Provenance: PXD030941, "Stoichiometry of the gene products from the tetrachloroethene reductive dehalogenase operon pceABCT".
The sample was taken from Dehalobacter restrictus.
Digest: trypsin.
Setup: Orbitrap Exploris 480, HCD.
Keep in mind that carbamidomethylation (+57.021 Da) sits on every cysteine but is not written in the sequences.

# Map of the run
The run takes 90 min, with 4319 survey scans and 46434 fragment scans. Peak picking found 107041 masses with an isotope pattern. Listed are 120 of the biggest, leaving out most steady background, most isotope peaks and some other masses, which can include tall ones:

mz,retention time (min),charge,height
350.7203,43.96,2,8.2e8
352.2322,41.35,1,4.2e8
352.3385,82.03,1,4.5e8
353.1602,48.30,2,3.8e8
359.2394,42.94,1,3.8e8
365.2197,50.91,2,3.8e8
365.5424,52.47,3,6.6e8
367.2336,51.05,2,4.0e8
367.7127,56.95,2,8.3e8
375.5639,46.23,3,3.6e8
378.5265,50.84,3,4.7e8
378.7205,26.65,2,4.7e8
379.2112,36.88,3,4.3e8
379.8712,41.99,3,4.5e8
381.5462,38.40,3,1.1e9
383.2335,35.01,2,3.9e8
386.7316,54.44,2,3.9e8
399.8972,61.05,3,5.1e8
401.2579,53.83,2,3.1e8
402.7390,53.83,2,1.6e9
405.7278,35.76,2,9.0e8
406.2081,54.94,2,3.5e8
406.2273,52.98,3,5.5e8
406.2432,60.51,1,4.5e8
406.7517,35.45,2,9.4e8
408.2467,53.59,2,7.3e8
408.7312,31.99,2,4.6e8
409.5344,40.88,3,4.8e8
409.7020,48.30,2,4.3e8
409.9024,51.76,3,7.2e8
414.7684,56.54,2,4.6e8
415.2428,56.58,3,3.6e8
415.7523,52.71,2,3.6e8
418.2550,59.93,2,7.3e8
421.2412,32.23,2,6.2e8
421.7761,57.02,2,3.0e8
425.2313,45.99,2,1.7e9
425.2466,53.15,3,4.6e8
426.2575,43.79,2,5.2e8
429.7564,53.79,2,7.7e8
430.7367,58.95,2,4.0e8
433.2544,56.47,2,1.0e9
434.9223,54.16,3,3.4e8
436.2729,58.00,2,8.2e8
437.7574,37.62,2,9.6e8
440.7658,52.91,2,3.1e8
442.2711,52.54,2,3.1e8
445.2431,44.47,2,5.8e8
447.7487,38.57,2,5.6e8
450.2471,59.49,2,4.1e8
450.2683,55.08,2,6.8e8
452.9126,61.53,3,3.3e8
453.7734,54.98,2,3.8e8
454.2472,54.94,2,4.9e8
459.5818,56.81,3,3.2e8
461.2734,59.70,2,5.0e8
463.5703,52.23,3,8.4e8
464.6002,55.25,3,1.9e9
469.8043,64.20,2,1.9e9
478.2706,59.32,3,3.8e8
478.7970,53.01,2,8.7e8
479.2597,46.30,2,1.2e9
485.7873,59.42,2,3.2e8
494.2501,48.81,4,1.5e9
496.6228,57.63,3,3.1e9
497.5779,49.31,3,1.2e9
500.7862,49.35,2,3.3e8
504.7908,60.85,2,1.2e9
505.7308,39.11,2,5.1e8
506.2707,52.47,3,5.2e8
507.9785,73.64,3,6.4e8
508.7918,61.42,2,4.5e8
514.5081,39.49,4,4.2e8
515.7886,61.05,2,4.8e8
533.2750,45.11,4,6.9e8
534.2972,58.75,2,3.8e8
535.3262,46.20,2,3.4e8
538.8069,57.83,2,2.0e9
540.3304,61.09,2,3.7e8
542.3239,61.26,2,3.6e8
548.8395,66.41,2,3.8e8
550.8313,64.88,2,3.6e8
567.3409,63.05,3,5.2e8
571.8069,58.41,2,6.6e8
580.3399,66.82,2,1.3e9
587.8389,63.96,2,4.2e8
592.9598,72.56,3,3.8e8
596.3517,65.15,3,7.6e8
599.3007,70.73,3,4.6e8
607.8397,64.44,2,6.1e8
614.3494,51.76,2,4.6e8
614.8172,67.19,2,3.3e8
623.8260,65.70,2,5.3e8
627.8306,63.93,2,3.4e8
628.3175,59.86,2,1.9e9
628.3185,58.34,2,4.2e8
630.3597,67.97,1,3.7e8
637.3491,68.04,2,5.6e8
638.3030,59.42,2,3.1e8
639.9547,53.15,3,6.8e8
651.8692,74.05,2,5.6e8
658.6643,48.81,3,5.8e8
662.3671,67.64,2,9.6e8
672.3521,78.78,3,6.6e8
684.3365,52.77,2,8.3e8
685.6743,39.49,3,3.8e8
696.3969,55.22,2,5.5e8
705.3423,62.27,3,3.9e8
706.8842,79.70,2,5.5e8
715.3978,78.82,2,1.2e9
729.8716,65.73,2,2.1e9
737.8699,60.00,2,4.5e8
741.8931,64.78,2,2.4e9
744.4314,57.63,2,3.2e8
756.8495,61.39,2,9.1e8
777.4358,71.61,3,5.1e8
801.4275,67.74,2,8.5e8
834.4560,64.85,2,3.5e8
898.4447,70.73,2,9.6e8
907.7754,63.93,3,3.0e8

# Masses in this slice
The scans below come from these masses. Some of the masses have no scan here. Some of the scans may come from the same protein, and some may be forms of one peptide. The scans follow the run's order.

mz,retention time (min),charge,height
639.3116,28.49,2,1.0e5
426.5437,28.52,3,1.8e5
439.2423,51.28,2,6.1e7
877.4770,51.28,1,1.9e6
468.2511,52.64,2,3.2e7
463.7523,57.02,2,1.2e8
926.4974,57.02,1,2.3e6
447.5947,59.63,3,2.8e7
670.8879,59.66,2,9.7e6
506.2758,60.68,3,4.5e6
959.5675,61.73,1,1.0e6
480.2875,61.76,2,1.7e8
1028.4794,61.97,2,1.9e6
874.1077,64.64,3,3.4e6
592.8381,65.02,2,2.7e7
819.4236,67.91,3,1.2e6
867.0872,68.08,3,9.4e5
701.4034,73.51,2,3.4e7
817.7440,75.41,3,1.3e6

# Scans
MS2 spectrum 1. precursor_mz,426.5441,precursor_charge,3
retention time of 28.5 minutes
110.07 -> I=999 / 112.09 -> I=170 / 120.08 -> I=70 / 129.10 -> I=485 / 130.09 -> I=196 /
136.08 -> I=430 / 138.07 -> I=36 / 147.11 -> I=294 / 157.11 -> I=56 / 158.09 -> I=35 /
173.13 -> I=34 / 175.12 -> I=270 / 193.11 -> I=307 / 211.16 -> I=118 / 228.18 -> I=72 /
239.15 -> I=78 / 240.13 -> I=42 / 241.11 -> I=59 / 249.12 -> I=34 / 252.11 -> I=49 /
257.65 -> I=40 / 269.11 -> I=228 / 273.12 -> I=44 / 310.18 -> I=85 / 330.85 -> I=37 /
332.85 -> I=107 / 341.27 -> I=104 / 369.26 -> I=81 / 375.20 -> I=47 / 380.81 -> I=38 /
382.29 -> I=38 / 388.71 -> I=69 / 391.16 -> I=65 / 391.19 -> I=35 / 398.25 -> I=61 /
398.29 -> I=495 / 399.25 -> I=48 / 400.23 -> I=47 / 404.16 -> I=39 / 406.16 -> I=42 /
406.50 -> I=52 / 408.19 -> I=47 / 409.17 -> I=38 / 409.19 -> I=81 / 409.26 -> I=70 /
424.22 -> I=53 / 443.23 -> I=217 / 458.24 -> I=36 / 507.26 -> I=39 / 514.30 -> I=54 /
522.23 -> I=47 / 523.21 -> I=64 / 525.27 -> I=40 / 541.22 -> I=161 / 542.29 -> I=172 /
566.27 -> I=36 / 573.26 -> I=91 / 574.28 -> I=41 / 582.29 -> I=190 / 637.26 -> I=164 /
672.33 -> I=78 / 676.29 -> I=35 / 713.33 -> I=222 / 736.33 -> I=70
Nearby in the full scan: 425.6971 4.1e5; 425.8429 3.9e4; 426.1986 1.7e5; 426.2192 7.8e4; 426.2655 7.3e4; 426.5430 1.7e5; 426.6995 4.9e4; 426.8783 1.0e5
Proposed peptide: KGQEVVDM[Oxidation]NNK, 99%
Protein: Pyruvate:ferredoxin oxidoreductase (nifJ, A0A857DFJ8)
Peak labels: 147.11 y1, 375.20 y3, 522.23 y4, 637.26 y5, 736.33 y6, 443.23 b4, 542.29 b5, 129.10 y1-H2O, 130.09 y1-NH3, 458.24 y4-CH4SO, 573.26 y5-CH4SO, 672.33 y6-CH4SO, 409.19 y7-H2O(2+), 525.27 b5-NH3, 514.30 a5
Further peaks fit a co-eluting peptide: HMGTNYK/2 at m/z 425.70, with 269.11 b2, 310.18 y2, 424.22 y3, 541.22 b5, 582.29 y5, 713.33 y6

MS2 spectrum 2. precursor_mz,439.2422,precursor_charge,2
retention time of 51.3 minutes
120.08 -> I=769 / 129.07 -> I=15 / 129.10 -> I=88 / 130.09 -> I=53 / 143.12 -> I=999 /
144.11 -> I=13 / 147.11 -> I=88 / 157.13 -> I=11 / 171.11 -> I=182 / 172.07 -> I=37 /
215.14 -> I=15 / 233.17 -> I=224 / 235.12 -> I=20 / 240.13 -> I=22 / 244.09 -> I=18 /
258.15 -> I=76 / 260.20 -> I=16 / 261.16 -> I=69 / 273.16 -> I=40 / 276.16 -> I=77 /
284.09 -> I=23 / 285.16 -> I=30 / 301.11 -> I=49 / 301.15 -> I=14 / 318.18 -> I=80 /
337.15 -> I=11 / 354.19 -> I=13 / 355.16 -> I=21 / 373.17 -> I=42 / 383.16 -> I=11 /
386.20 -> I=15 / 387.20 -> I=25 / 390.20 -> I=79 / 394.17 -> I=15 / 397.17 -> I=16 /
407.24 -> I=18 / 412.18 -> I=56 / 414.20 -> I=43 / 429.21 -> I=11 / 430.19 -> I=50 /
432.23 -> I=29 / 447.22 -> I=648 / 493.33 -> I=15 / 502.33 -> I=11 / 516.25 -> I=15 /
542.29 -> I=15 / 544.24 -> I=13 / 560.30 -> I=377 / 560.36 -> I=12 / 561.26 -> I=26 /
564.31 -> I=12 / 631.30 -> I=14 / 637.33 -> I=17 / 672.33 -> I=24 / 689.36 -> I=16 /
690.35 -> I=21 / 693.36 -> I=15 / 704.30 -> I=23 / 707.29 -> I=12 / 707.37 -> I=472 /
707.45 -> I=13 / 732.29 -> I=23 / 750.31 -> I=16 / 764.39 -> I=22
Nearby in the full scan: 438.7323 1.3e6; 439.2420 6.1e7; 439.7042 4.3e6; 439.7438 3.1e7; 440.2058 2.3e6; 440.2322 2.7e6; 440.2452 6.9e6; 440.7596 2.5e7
Proposed peptide: GIFLGNEK, 98%
Protein: Pyruvate:ferredoxin oxidoreductase (nifJ, A0A857DFJ8)
Peak labels: 147.11 y1, 276.16 y2, 390.20 y3, 447.22 y4, 560.30 y5, 707.37 y6, 354.19 y6(2+), 171.11 b2, 318.18 b3, 129.10 y1-H2O, 130.09 y1-NH3, 258.15 y2-H2O, 373.17 y3-NH3, 429.21 y4-H2O, 430.19 y4-NH3, 542.29 y5-H2O, 689.36 y6-H2O, 690.35 y6-NH3, 143.12 a2, 172.07 int. GN, 233.17 int. IF-CO, 244.09 int. NE, 261.16 int. IF, 285.16 int. LGN, 301.11 int. GNE, 414.20 int. LGNE, 432.23 int. FLGN, 120.08 imm. F

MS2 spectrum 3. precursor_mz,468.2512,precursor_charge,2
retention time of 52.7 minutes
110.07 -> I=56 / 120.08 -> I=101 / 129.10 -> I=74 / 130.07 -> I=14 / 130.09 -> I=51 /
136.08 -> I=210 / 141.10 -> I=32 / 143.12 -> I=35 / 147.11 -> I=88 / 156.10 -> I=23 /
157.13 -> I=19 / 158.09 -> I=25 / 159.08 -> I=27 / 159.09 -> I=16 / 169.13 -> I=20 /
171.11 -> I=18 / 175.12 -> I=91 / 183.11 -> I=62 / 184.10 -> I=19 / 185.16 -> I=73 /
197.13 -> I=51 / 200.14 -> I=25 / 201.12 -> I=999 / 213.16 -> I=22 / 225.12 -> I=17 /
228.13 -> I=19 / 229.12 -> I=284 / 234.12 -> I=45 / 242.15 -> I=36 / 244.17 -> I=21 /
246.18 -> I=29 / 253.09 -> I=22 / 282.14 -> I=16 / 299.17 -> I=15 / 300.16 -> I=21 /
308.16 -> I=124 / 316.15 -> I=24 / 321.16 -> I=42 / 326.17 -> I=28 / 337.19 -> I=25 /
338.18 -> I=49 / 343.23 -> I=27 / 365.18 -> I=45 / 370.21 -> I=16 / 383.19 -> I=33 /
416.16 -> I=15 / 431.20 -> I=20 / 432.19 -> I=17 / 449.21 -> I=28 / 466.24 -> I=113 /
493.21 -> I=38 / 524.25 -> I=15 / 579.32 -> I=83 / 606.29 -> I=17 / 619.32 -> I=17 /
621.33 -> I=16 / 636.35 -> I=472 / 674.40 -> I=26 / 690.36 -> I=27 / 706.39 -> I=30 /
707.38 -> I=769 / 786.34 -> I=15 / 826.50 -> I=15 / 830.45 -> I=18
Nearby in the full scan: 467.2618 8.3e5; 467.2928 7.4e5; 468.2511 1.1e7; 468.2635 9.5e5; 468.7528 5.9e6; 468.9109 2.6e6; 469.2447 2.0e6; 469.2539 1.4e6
Proposed peptide: DLAGLQYR, 99%
Protein: Pyruvate:ferredoxin oxidoreductase (nifJ, A0A857DFJ8)
Peak labels: 175.12 y1, 338.18 y2, 466.24 y3, 579.32 y4, 636.35 y5, 707.38 y6, 229.12 b2, 300.16 b3, 158.09 y1-NH3, 321.16 y2-NH3, 449.21 y3-NH3, 619.32 y5-NH3, 690.36 y6-NH3, 282.14 b3-H2O, 201.12 a2, 143.12 int. GL-CO, 171.11 int. GL, 242.15 int. LQ, 299.17 int. GLQ, 370.21 int. AGLQ, 136.08 imm. Y

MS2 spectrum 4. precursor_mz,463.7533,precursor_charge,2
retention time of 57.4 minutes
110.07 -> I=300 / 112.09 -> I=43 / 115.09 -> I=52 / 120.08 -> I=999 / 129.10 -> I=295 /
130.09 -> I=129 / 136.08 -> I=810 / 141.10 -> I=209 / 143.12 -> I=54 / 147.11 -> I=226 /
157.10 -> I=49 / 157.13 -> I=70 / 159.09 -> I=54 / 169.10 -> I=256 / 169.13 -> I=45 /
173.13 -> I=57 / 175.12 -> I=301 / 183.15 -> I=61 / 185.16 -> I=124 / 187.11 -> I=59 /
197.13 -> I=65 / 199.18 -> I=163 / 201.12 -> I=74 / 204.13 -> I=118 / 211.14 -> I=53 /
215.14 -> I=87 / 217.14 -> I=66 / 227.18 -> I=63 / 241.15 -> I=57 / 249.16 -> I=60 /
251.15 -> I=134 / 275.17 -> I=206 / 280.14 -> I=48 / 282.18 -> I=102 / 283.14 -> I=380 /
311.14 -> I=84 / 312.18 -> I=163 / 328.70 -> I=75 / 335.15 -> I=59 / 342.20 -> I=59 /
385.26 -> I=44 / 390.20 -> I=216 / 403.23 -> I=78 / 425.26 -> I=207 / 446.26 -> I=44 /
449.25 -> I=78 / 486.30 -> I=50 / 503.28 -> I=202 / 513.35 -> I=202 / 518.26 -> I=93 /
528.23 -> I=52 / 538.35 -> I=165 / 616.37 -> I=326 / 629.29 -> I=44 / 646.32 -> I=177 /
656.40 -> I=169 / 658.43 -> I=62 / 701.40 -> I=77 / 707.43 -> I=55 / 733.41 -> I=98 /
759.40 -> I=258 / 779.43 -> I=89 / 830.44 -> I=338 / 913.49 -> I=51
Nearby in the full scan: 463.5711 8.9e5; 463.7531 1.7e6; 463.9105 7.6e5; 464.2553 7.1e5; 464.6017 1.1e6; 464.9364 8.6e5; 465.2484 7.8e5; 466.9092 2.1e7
Proposed peptide: FYIIDAGK, 99%
Protein: Pyruvate:ferredoxin oxidoreductase (nifJ, A0A857DFJ8)
Peak labels: 147.11 y1, 204.13 y2, 275.17 y3, 390.20 y4, 503.28 y5, 616.37 y6, 779.43 y7, 311.14 b2, 129.10 y1-H2O, 130.09 y1-NH3, 187.11 y2-NH3, 283.14 a2, 199.18 int. II-CO, 227.18 int. II, 342.20 int. IID, 120.08 imm. F, 136.08 imm. Y

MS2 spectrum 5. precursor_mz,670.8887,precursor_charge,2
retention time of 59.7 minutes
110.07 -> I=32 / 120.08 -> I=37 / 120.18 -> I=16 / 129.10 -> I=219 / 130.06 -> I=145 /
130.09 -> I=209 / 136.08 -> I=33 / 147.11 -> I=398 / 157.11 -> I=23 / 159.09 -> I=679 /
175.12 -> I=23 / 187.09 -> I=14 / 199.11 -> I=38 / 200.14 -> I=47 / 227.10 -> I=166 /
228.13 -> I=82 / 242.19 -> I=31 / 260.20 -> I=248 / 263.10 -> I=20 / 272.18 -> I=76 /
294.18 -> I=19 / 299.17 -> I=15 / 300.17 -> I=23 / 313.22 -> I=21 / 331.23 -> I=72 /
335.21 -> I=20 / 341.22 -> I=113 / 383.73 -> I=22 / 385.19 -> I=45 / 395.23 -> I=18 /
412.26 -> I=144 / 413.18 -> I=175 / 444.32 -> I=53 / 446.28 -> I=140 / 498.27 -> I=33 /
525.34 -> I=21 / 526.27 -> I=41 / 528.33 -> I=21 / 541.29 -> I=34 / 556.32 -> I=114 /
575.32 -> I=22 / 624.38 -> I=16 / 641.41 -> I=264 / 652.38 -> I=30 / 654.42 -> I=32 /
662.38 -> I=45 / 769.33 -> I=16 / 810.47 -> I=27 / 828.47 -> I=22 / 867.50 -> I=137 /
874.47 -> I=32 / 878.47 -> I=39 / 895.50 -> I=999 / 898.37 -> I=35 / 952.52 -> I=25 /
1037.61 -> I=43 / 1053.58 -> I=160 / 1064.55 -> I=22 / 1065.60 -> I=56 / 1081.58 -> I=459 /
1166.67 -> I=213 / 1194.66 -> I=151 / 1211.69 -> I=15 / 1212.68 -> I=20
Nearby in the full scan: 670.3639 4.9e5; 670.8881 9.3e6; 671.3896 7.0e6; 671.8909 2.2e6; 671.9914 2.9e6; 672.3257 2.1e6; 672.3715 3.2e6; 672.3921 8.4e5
Proposed peptide: RGIGTAIPEWIK, 99%
Protein: Pyruvate:ferredoxin oxidoreductase (nifJ, A0A857DFJ8)
Peak labels: 147.11 y1, 260.20 y2, 446.28 y3, 575.32 y4, 556.32 b6, 335.21 b7(2+), 383.73 b8(2+), 895.50 b9, 1081.58 b10, 541.29 b10(2+), 1194.66 b11, 129.10 y1-H2O, 130.09 y1-NH3, 242.19 y2-H2O, 652.38 b7-NH3, 878.47 b9-NH3, 1064.55 b10-NH3, 528.33 a6, 867.50 a9, 1053.58 a10, 1166.67 a11, 662.38 precursor-NH3(2+), 199.11 int. PE-CO, 227.10 int. PE, 228.13 int. GIG, 272.18 int. WI-CO, 300.17 int. WI, 413.18 int. PEW, 526.27 int. IPEW, 159.09 imm. W

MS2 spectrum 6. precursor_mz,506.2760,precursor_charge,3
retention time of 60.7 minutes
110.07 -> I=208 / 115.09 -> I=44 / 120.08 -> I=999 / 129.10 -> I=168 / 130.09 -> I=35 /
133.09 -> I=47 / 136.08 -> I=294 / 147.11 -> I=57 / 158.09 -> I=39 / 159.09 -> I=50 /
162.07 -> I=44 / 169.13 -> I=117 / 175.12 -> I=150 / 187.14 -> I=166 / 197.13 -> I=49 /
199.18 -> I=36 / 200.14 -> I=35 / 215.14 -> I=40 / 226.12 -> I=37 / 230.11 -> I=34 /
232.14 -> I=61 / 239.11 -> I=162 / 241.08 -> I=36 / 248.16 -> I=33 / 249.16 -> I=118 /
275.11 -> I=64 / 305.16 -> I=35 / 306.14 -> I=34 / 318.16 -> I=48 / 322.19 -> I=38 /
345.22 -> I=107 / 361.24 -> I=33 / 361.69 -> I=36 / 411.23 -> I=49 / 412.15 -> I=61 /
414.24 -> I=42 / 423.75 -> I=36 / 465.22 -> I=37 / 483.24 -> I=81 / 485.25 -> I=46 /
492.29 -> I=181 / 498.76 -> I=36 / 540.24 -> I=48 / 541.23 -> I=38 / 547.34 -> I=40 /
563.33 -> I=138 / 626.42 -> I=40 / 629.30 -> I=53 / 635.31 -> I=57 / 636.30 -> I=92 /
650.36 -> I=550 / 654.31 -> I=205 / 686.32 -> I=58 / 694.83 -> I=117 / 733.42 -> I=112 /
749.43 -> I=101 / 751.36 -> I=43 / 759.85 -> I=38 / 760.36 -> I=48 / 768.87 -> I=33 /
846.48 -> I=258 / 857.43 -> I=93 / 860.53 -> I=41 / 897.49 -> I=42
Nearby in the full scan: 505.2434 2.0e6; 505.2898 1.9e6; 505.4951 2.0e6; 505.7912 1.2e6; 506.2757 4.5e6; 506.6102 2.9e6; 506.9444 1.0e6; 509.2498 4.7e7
Proposed peptide: QEGDKLPVSAFLGR, 99%
Protein: Pyruvate:ferredoxin oxidoreductase (nifJ, A0A857DFJ8)
Peak labels: 175.12 y1, 232.14 y2, 345.22 y3, 492.29 y4, 563.33 y5, 650.36 y6, 749.43 y7, 846.48 y8, 423.75 y8(2+), 158.09 y1-NH3, 241.08 b2-NH3, 412.15 b4-H2O, 540.24 b5-H2O, 541.23 b5-NH3, 654.31 b6-NH3, 751.36 b7-NH3, 230.11 a2, 169.13 int. PV-CO, 197.13 int. PV, 306.14 int. SAF, 414.24 int. GDKL, 120.08 imm. F

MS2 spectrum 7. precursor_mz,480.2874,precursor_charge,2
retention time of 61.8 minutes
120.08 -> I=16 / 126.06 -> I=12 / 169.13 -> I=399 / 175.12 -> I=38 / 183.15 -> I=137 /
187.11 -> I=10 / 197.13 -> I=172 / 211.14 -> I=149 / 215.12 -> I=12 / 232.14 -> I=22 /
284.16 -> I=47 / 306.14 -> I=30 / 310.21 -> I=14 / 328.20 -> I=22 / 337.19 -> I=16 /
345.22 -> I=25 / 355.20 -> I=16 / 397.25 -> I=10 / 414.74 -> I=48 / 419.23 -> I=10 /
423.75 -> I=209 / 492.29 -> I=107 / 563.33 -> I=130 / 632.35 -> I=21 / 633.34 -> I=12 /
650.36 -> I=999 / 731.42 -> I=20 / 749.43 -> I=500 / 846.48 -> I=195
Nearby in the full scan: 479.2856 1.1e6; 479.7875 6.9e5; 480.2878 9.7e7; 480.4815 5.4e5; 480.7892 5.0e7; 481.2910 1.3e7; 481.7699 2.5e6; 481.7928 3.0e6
Compared with scan 6, this peptide measures about 557.25 Da lighter. Recurring here: that scan's y2, y3, y4, y5, y6, y7, y8 and y8(2+).
Proposed peptide: LPVSAFLGR, 99%
Protein: Pyruvate:ferredoxin oxidoreductase (nifJ, A0A857DFJ8)
Peak labels: 175.12 y1, 232.14 y2, 345.22 y3, 492.29 y4, 563.33 y5, 650.36 y6, 749.43 y7, 846.48 y8, 423.75 y8(2+), 211.14 b2, 310.21 b3, 397.25 b4, 215.12 y2-NH3, 328.20 y3-NH3, 632.35 y6-H2O, 633.34 y6-NH3, 731.42 y7-H2O, 414.74 y8-H2O(2+), 183.15 a2, 169.13 int. PV-CO, 187.11 int. VS, 197.13 int. PV, 284.16 int. PVS, 306.14 int. SAF, 355.20 int. PVSA, 419.23 int. SAFL, 120.08 imm. F

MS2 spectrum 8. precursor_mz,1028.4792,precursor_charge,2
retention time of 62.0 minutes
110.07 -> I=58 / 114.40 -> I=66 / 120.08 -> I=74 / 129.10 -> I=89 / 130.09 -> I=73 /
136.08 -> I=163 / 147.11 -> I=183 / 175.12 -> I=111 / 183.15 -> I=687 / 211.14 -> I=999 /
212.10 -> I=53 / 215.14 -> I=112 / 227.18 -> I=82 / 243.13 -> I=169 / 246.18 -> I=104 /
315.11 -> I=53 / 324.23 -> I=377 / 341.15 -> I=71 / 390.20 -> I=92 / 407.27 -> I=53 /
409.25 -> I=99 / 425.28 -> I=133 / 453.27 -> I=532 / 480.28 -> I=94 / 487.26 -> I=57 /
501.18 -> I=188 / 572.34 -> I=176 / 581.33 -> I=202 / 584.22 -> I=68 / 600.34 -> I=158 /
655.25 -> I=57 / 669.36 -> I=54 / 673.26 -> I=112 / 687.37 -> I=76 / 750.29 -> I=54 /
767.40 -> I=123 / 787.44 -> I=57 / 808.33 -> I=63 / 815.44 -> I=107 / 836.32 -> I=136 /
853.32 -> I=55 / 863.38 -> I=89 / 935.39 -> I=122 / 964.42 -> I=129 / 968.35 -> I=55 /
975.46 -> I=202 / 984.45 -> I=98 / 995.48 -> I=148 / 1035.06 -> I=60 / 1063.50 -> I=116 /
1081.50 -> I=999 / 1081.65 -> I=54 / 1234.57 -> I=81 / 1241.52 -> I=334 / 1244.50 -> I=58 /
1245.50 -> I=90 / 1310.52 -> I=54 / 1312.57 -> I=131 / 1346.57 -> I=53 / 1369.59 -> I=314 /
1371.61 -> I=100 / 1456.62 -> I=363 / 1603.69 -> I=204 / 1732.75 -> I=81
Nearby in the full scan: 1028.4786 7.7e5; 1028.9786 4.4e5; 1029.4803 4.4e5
Proposed peptide: PLLEFSGACPGCGETAYVK, 99%
Protein: Pyruvate:ferredoxin oxidoreductase (nifJ, A0A857DFJ8)
Peak labels: 147.11 y1, 246.18 y2, 409.25 y3, 480.28 y4, 581.33 y5, 767.40 y7, 984.45 y9, 1081.50 y10, 1241.52 y11, 1312.57 y12, 1369.59 y13, 1456.62 y14, 1603.69 y15, 1732.75 y16, 211.14 b2, 324.23 b3, 453.27 b4, 600.34 b5, 687.37 b6, 815.44 b8, 975.46 b9, 129.10 y1-H2O, 130.09 y1-NH3, 1063.50 y10-H2O, 669.36 b6-H2O, 183.15 a2, 425.28 a4, 572.34 a5, 787.44 a8, 215.14 int. LE-CO, 227.18 int. LL, 243.13 int. LE, 315.11 int. CPG, 390.20 int. LEF, 501.18 int. PGCGE, 120.08 imm. F, 136.08 imm. Y

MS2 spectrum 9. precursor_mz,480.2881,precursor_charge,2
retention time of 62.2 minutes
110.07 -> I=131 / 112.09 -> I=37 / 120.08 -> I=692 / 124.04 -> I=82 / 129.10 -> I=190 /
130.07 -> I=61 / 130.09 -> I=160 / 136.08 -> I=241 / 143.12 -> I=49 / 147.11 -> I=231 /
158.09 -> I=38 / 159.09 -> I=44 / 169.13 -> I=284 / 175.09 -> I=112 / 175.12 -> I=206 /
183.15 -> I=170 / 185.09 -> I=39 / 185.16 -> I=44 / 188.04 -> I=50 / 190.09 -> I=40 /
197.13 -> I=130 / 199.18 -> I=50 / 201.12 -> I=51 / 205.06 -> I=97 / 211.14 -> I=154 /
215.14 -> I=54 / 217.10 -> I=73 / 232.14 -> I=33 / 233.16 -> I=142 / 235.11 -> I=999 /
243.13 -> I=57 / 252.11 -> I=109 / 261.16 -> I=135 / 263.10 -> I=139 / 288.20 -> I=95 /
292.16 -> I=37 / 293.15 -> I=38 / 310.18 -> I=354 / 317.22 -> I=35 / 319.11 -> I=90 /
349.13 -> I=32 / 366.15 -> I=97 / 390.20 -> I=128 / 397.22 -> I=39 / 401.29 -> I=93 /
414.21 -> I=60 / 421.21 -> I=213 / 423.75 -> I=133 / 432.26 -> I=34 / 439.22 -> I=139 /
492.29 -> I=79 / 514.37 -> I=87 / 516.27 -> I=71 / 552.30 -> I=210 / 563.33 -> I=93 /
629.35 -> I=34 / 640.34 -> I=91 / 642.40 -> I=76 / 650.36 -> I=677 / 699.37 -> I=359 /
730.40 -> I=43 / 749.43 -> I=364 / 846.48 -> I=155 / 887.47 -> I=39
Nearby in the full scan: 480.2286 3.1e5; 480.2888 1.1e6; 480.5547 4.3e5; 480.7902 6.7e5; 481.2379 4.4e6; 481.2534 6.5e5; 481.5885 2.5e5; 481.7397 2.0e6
Same precursor as scan 7 and at about the same time. Recurring here: that scan's y1, y2, y4, y5, y6, y7, y8 and y8(2+).
Proposed peptide: LPVSAFLGR, 99%
Protein: Pyruvate:ferredoxin oxidoreductase (nifJ, A0A857DFJ8)
Peak labels: 175.12 y1, 232.14 y2, 492.29 y4, 563.33 y5, 650.36 y6, 749.43 y7, 846.48 y8, 423.75 y8(2+), 211.14 b2, 158.09 y1-NH3, 183.15 a2, 112.09 imm. R-NH3, 120.08 imm. F

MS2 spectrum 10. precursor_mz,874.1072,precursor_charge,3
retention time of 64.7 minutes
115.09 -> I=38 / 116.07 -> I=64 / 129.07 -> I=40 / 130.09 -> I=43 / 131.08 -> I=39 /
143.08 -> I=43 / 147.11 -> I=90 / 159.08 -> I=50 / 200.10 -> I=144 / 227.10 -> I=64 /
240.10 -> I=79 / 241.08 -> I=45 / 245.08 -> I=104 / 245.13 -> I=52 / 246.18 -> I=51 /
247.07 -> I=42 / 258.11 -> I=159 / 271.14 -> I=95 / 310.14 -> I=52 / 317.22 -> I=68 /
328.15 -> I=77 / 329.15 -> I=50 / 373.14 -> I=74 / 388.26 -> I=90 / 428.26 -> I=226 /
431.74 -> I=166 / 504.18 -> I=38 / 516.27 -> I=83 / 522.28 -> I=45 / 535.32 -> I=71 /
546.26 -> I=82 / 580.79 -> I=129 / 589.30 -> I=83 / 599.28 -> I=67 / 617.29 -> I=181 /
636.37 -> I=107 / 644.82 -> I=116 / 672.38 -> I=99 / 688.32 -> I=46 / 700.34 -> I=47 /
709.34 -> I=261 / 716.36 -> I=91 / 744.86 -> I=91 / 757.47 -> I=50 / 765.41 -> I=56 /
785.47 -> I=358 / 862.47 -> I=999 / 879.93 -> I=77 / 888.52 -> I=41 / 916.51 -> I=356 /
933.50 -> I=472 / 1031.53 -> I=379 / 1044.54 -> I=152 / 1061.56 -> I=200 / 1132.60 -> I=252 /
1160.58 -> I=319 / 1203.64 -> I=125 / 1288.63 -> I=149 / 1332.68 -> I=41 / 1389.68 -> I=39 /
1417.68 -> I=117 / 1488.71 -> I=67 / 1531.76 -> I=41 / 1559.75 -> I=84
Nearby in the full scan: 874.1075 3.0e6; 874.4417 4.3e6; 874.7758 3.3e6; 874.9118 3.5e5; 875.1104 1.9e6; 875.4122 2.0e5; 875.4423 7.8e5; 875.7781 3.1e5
Proposed peptide: SAIRPFLMDEQEAAQAPETFAAVK, 99%
Protein: Pyruvate:ferredoxin oxidoreductase (nifJ, A0A857DFJ8)
Peak labels: 147.11 y1, 246.18 y2, 317.22 y3, 388.26 y4, 535.32 y5, 636.37 y6, 765.41 y7, 862.47 y8, 431.74 y8(2+), 933.50 y9, 1061.56 y10, 1132.60 y11, 1203.64 y12, 1332.68 y13, 159.08 b2, 428.26 b4, 672.38 b6, 785.47 b7, 916.51 b8, 1031.53 b9, 516.27 b9(2+), 1160.58 b10, 580.79 b10(2+), 1288.63 b11, 644.82 b11(2+), 1417.68 b12, 709.34 b12(2+), 1488.71 b13, 744.86 b13(2+), 1559.75 b14, 879.93 b16(2+), 130.09 y1-NH3, 1044.54 y10-NH3, 522.28 y10-H2O(2+), 700.34 b12-H2O(2+), 131.08 a2, 757.47 a7, 888.52 a8, 1389.68 a12, 1531.76 a14, 115.09 int. AA-CO, 143.08 int. AA, 200.10 int. AQ, 227.10 int. PE, 240.10 int. EQ-H2O, 245.08 int. DE, 245.13 int. PF, 247.07 int. MD, 258.11 int. EQ, 271.14 int. AAQ, 310.14 int. PET-H2O, 328.15 int. PET, 329.15 int. QEA, 373.14 int. DEQ, 504.18 int. MDEQ, 546.26 int. PETFA, 617.29 int. PETFAA

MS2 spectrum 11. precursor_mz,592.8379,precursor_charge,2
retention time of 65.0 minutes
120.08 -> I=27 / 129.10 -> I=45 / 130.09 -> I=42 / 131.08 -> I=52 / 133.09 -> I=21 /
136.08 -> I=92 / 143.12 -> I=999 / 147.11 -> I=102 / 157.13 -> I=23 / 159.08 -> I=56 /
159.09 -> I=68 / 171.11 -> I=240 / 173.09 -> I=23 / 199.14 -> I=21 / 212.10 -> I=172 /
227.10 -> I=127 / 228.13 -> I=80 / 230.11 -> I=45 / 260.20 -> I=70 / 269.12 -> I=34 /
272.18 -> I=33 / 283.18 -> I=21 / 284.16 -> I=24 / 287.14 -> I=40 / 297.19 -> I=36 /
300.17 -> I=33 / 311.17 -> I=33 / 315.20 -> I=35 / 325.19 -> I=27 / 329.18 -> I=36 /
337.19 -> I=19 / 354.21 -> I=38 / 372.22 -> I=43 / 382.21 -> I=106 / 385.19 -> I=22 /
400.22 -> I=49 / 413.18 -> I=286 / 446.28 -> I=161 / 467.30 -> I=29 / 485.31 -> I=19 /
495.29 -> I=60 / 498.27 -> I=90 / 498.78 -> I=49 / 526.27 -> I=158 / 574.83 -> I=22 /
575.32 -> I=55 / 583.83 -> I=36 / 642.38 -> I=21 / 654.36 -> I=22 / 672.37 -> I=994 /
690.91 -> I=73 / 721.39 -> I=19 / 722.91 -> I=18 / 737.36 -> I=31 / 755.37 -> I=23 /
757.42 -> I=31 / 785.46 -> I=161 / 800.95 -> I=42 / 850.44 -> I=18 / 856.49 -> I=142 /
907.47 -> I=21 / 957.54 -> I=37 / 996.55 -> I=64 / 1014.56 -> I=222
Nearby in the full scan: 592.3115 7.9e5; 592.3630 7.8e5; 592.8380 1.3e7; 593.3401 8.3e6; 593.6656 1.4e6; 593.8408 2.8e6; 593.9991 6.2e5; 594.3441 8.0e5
Relative to scan 5, the neutral mass is about 156.10 Da lighter. Shared peaks include scan 5's y1, y2, y3 and y4. Moved by the same mass: scan 5's b6 to 400.22 (b5 here).
Proposed peptide: GIGTAIPEWIK, 99%
Protein: Pyruvate:ferredoxin oxidoreductase (nifJ, A0A857DFJ8)
Peak labels: 147.11 y1, 260.20 y2, 446.28 y3, 575.32 y4, 672.37 y5, 785.46 y6, 856.49 y7, 957.54 y8, 1014.56 y9, 171.11 b2, 228.13 b3, 329.18 b4, 400.22 b5, 129.10 y1-H2O, 130.09 y1-NH3, 654.36 y5-H2O, 996.55 y9-H2O, 498.78 y9-H2O(2+), 311.17 b4-H2O, 382.21 b5-H2O, 495.29 b6-H2O, 721.39 b8-H2O, 907.47 b9-H2O, 143.12 a2, 372.22 a5, 583.83 precursor-H2O(2+), 131.08 int. GT-CO, 159.08 int. GT, 173.09 int. TA, 212.10 int. GTA-H2O, 227.10 int. PE, 230.11 int. GTA, 272.18 int. WI-CO, 300.17 int. WI, 413.18 int. PEW, 526.27 int. IPEW, 159.09 imm. W

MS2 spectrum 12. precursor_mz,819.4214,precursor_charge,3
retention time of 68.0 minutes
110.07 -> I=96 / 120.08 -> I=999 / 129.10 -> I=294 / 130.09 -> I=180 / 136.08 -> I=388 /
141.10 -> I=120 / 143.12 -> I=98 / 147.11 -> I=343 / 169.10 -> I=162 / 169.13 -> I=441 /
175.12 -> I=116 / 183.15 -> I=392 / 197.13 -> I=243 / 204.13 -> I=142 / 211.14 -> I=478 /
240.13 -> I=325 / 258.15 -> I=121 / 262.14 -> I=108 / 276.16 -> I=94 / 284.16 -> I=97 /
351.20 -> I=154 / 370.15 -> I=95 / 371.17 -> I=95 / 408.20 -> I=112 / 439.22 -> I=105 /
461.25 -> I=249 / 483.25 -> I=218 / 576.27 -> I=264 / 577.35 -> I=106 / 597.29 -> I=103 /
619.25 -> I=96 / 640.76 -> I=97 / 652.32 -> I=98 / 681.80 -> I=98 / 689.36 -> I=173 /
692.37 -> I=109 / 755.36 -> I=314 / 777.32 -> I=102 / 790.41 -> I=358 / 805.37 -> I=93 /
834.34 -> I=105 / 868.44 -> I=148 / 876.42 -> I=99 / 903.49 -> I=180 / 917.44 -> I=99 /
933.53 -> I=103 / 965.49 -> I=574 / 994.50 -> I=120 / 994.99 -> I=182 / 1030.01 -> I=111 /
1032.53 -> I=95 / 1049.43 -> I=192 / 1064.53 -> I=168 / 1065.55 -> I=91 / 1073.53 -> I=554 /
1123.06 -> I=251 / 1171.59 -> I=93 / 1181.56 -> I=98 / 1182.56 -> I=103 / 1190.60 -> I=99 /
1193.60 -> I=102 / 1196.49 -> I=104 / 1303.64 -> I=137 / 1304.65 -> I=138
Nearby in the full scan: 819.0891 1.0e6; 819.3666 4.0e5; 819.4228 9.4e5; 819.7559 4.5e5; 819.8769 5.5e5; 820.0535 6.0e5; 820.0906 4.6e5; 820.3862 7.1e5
Proposed peptide: LPVSAFLGREDGTFPLGTSAYEK as its M+1 isotope, 99%
Protein: Pyruvate:ferredoxin oxidoreductase (nifJ, A0A857DFJ8)
Peak labels: 147.11 y1, 276.16 y2, 439.22 y3, 597.29 y5, 755.36 y7, 868.44 y8, 965.49 y9, 483.25 y9(2+), 994.50 y18(2+), 1030.01 y19(2+), 1073.53 y20(2+), 1123.06 y21(2+), 1171.59 y22(2+), 211.14 b2, 129.10 y1-H2O, 130.09 y1-NH3, 258.15 y2-H2O, 1064.53 y20-H2O(2+), 183.15 a2, 169.13 int. PV-CO, 197.13 int. PV, 284.16 int. PVS, 120.08 imm. F, 136.08 imm. Y, 994.99 y18(2+) M+1

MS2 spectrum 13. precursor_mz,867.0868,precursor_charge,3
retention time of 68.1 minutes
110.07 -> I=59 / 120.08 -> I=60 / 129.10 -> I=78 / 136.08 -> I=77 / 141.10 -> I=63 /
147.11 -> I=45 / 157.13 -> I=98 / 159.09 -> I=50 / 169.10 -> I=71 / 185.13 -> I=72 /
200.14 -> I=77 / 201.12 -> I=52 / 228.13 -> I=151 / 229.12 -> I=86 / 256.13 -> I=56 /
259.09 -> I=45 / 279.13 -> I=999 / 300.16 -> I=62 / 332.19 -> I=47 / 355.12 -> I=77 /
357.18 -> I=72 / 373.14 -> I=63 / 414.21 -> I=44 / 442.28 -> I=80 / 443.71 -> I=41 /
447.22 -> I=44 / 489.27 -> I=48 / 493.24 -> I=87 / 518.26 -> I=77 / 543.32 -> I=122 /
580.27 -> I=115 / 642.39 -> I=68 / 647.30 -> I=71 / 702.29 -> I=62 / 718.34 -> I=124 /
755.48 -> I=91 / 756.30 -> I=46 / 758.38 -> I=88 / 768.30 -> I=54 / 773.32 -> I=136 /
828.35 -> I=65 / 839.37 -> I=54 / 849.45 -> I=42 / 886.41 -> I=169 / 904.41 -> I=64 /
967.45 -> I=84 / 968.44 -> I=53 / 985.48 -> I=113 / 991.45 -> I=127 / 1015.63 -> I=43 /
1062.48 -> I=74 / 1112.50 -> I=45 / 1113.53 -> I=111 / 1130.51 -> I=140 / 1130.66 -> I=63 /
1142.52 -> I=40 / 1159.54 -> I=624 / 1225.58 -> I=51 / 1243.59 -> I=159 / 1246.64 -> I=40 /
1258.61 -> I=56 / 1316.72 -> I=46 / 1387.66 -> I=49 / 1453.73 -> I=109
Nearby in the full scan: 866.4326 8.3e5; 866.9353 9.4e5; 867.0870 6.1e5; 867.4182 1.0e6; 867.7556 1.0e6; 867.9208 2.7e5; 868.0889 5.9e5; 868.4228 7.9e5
Proposed peptide: AIDAGCNALVQVEVPASWAEADANK, 99%
Protein: Pyruvate:ferredoxin oxidoreductase (nifJ, A0A857DFJ8)
Peak labels: 147.11 y1, 332.19 y3, 447.22 y4, 518.26 y5, 647.30 y6, 718.34 y7, 904.41 y8, 991.45 y9, 1062.48 y10, 1159.54 y11, 580.27 y11(2+), 1258.61 y12, 1387.66 y13, 185.13 b2, 300.16 b3, 702.29 b7, 773.32 b8, 886.41 b9, 985.48 b10, 1113.53 b11, 129.10 y1-H2O, 443.71 y8-H2O(2+), 1142.52 y11-NH3, 756.30 b8-NH3, 157.13 a2, 141.10 int. PA-CO, 169.10 int. PA, 200.14 int. VQ-CO, 201.12 int. ID-CO, 228.13 int. VQ, 229.12 int. ID, 256.13 int. PAS, 357.18 int. QVE, 159.09 imm. W

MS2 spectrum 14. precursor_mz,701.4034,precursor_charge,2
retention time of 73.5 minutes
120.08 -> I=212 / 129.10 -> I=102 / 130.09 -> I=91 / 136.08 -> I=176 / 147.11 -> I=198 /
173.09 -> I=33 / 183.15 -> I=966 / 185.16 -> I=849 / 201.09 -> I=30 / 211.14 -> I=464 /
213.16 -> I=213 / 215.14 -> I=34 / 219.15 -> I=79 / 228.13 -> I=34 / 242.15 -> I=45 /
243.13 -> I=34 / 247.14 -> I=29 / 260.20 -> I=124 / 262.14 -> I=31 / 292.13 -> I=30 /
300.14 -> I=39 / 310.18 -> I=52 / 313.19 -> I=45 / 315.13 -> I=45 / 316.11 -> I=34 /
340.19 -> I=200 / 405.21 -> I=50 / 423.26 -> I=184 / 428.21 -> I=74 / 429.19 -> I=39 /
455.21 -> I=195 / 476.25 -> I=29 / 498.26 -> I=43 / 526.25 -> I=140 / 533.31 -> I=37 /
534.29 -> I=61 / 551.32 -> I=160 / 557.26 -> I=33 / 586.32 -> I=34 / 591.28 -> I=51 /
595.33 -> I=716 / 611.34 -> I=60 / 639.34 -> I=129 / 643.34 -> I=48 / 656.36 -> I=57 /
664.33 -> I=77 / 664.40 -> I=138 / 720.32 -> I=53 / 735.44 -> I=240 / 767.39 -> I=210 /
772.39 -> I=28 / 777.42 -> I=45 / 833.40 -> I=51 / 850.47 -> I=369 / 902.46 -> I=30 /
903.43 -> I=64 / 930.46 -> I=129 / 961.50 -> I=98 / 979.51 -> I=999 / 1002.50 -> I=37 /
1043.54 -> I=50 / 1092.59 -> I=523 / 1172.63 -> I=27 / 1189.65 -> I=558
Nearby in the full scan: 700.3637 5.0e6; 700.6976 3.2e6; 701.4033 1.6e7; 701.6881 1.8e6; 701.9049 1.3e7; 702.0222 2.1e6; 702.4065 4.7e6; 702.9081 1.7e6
Proposed peptide: VIPLEDALQYLK, 99%
Protein: Pyruvate:ferredoxin oxidoreductase (nifJ, A0A857DFJ8)
Peak labels: 147.11 y1, 260.20 y2, 423.26 y3, 551.32 y4, 664.40 y5, 735.44 y6, 850.47 y7, 979.51 y8, 1092.59 y9, 1189.65 y10, 595.33 y10(2+), 213.16 b2, 129.10 y1-H2O, 130.09 y1-NH3, 533.31 y4-H2O, 534.29 y4-NH3, 961.50 y8-H2O, 1172.63 y10-NH3, 586.32 y10-H2O(2+), 185.16 a2, 183.15 int. IP-CO, 211.14 int. IP, 215.14 int. LE-CO, 242.15 int. LQ, 243.13 int. LE, 292.13 int. QY, 313.19 int. ALQ, 316.11 int. EDA, 340.19 int. PLE, 405.21 int. LQY, 428.21 int. DALQ, 455.21 int. PLED, 476.25 int. ALQY, 526.25 int. PLEDA, 639.34 int. PLEDAL, 136.08 imm. Y

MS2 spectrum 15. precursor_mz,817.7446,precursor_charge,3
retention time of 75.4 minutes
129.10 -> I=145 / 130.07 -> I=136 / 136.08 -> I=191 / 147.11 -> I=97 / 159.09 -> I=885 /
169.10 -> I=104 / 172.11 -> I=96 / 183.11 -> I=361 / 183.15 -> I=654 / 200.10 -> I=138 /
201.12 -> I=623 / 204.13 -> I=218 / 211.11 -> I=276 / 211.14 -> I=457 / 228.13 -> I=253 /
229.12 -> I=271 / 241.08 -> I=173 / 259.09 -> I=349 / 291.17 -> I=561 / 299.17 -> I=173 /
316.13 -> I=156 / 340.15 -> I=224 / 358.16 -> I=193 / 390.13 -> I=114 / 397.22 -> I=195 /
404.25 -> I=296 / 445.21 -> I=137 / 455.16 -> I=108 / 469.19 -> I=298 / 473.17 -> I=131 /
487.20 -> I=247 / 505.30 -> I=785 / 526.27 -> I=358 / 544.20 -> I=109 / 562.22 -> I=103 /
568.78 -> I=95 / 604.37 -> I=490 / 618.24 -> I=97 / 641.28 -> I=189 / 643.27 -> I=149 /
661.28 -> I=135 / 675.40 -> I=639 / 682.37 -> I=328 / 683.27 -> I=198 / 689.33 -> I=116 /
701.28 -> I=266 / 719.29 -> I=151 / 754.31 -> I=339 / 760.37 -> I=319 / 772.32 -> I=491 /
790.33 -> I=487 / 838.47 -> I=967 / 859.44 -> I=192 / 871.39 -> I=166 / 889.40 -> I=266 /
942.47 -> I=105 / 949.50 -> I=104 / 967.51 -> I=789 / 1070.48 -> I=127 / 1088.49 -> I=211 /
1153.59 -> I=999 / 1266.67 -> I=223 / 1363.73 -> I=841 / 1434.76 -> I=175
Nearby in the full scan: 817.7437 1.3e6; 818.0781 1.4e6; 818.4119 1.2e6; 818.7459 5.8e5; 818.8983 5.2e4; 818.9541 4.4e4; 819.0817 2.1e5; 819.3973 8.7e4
Proposed peptide: EVEEMTAVQAPLWEYAVTLSGK, 99%
Protein: Pyruvate:ferredoxin oxidoreductase (nifJ, A0A857DFJ8)
Peak labels: 147.11 y1, 204.13 y2, 291.17 y3, 404.25 y4, 505.30 y5, 604.37 y6, 675.40 y7, 838.47 y8, 967.51 y9, 1153.59 y10, 1266.67 y11, 1363.73 y12, 682.37 y12(2+), 1434.76 y13, 229.12 b2, 358.16 b3, 487.20 b4, 618.24 b5, 719.29 b6, 790.33 b7, 889.40 b8, 1088.49 b10, 129.10 y1-H2O, 949.50 y9-H2O, 568.78 y10-NH3(2+), 211.11 b2-H2O, 340.15 b3-H2O, 469.19 b4-H2O, 701.28 b6-H2O, 772.32 b7-H2O, 871.39 b8-H2O, 1070.48 b10-H2O, 201.12 a2, 169.10 int. AP, 172.11 int. QA-CO, 183.15 int. PL-CO, 200.10 int. QA, 211.14 int. PL, 228.13 int. VQ, 241.08 int. EE-H2O, 259.09 int. EE, 299.17 int. AVQ, 316.13 int. WE, 390.13 int. EEM, 397.22 int. PLW, 526.27 int. PLWE, 689.33 int. PLWEY, 760.37 int. PLWEYA, 136.08 imm. Y, 159.09 imm. W

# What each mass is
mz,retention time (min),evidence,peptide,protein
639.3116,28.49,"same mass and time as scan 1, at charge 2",KGQEVVDM[Oxidation]NNK,nifJ
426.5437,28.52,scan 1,KGQEVVDM[Oxidation]NNK,nifJ
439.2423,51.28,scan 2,GIFLGNEK,nifJ
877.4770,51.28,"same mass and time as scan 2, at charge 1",GIFLGNEK,nifJ
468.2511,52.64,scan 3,DLAGLQYR,nifJ
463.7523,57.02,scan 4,FYIIDAGK,nifJ
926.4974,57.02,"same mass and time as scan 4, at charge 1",FYIIDAGK,nifJ
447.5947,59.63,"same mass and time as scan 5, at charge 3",RGIGTAIPEWIK,nifJ
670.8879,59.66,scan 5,RGIGTAIPEWIK,nifJ
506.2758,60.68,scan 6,QEGDKLPVSAFLGR,nifJ
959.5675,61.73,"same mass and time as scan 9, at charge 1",LPVSAFLGR,nifJ
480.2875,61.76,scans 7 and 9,LPVSAFLGR,nifJ
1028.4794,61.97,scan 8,PLLEFSGACPGCGETAYVK,nifJ
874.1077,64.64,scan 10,SAIRPFLMDEQEAAQAPETFAAVK,nifJ
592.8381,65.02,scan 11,GIGTAIPEWIK,nifJ
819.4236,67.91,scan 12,LPVSAFLGREDGTFPLGTSAYEK as its M+1 isotope,nifJ
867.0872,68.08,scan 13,AIDAGCNALVQVEVPASWAEADANK,nifJ
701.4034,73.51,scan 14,VIPLEDALQYLK,nifJ
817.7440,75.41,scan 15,EVEEMTAVQAPLWEYAVTLSGK,nifJ

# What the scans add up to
- Scans 1, 2, 3, 4, 5, 6, 7, 8, 9, 10, 11, 12, 13, 14 and 15: 14 peptides of Pyruvate:ferredoxin oxidoreductase (nifJ, A0A857DFJ8). These scans cover residues 538-545, 570-581, 591-634, 649-688, 704-727, 732-739, 768-789 and 807-825 of its 1178 residues.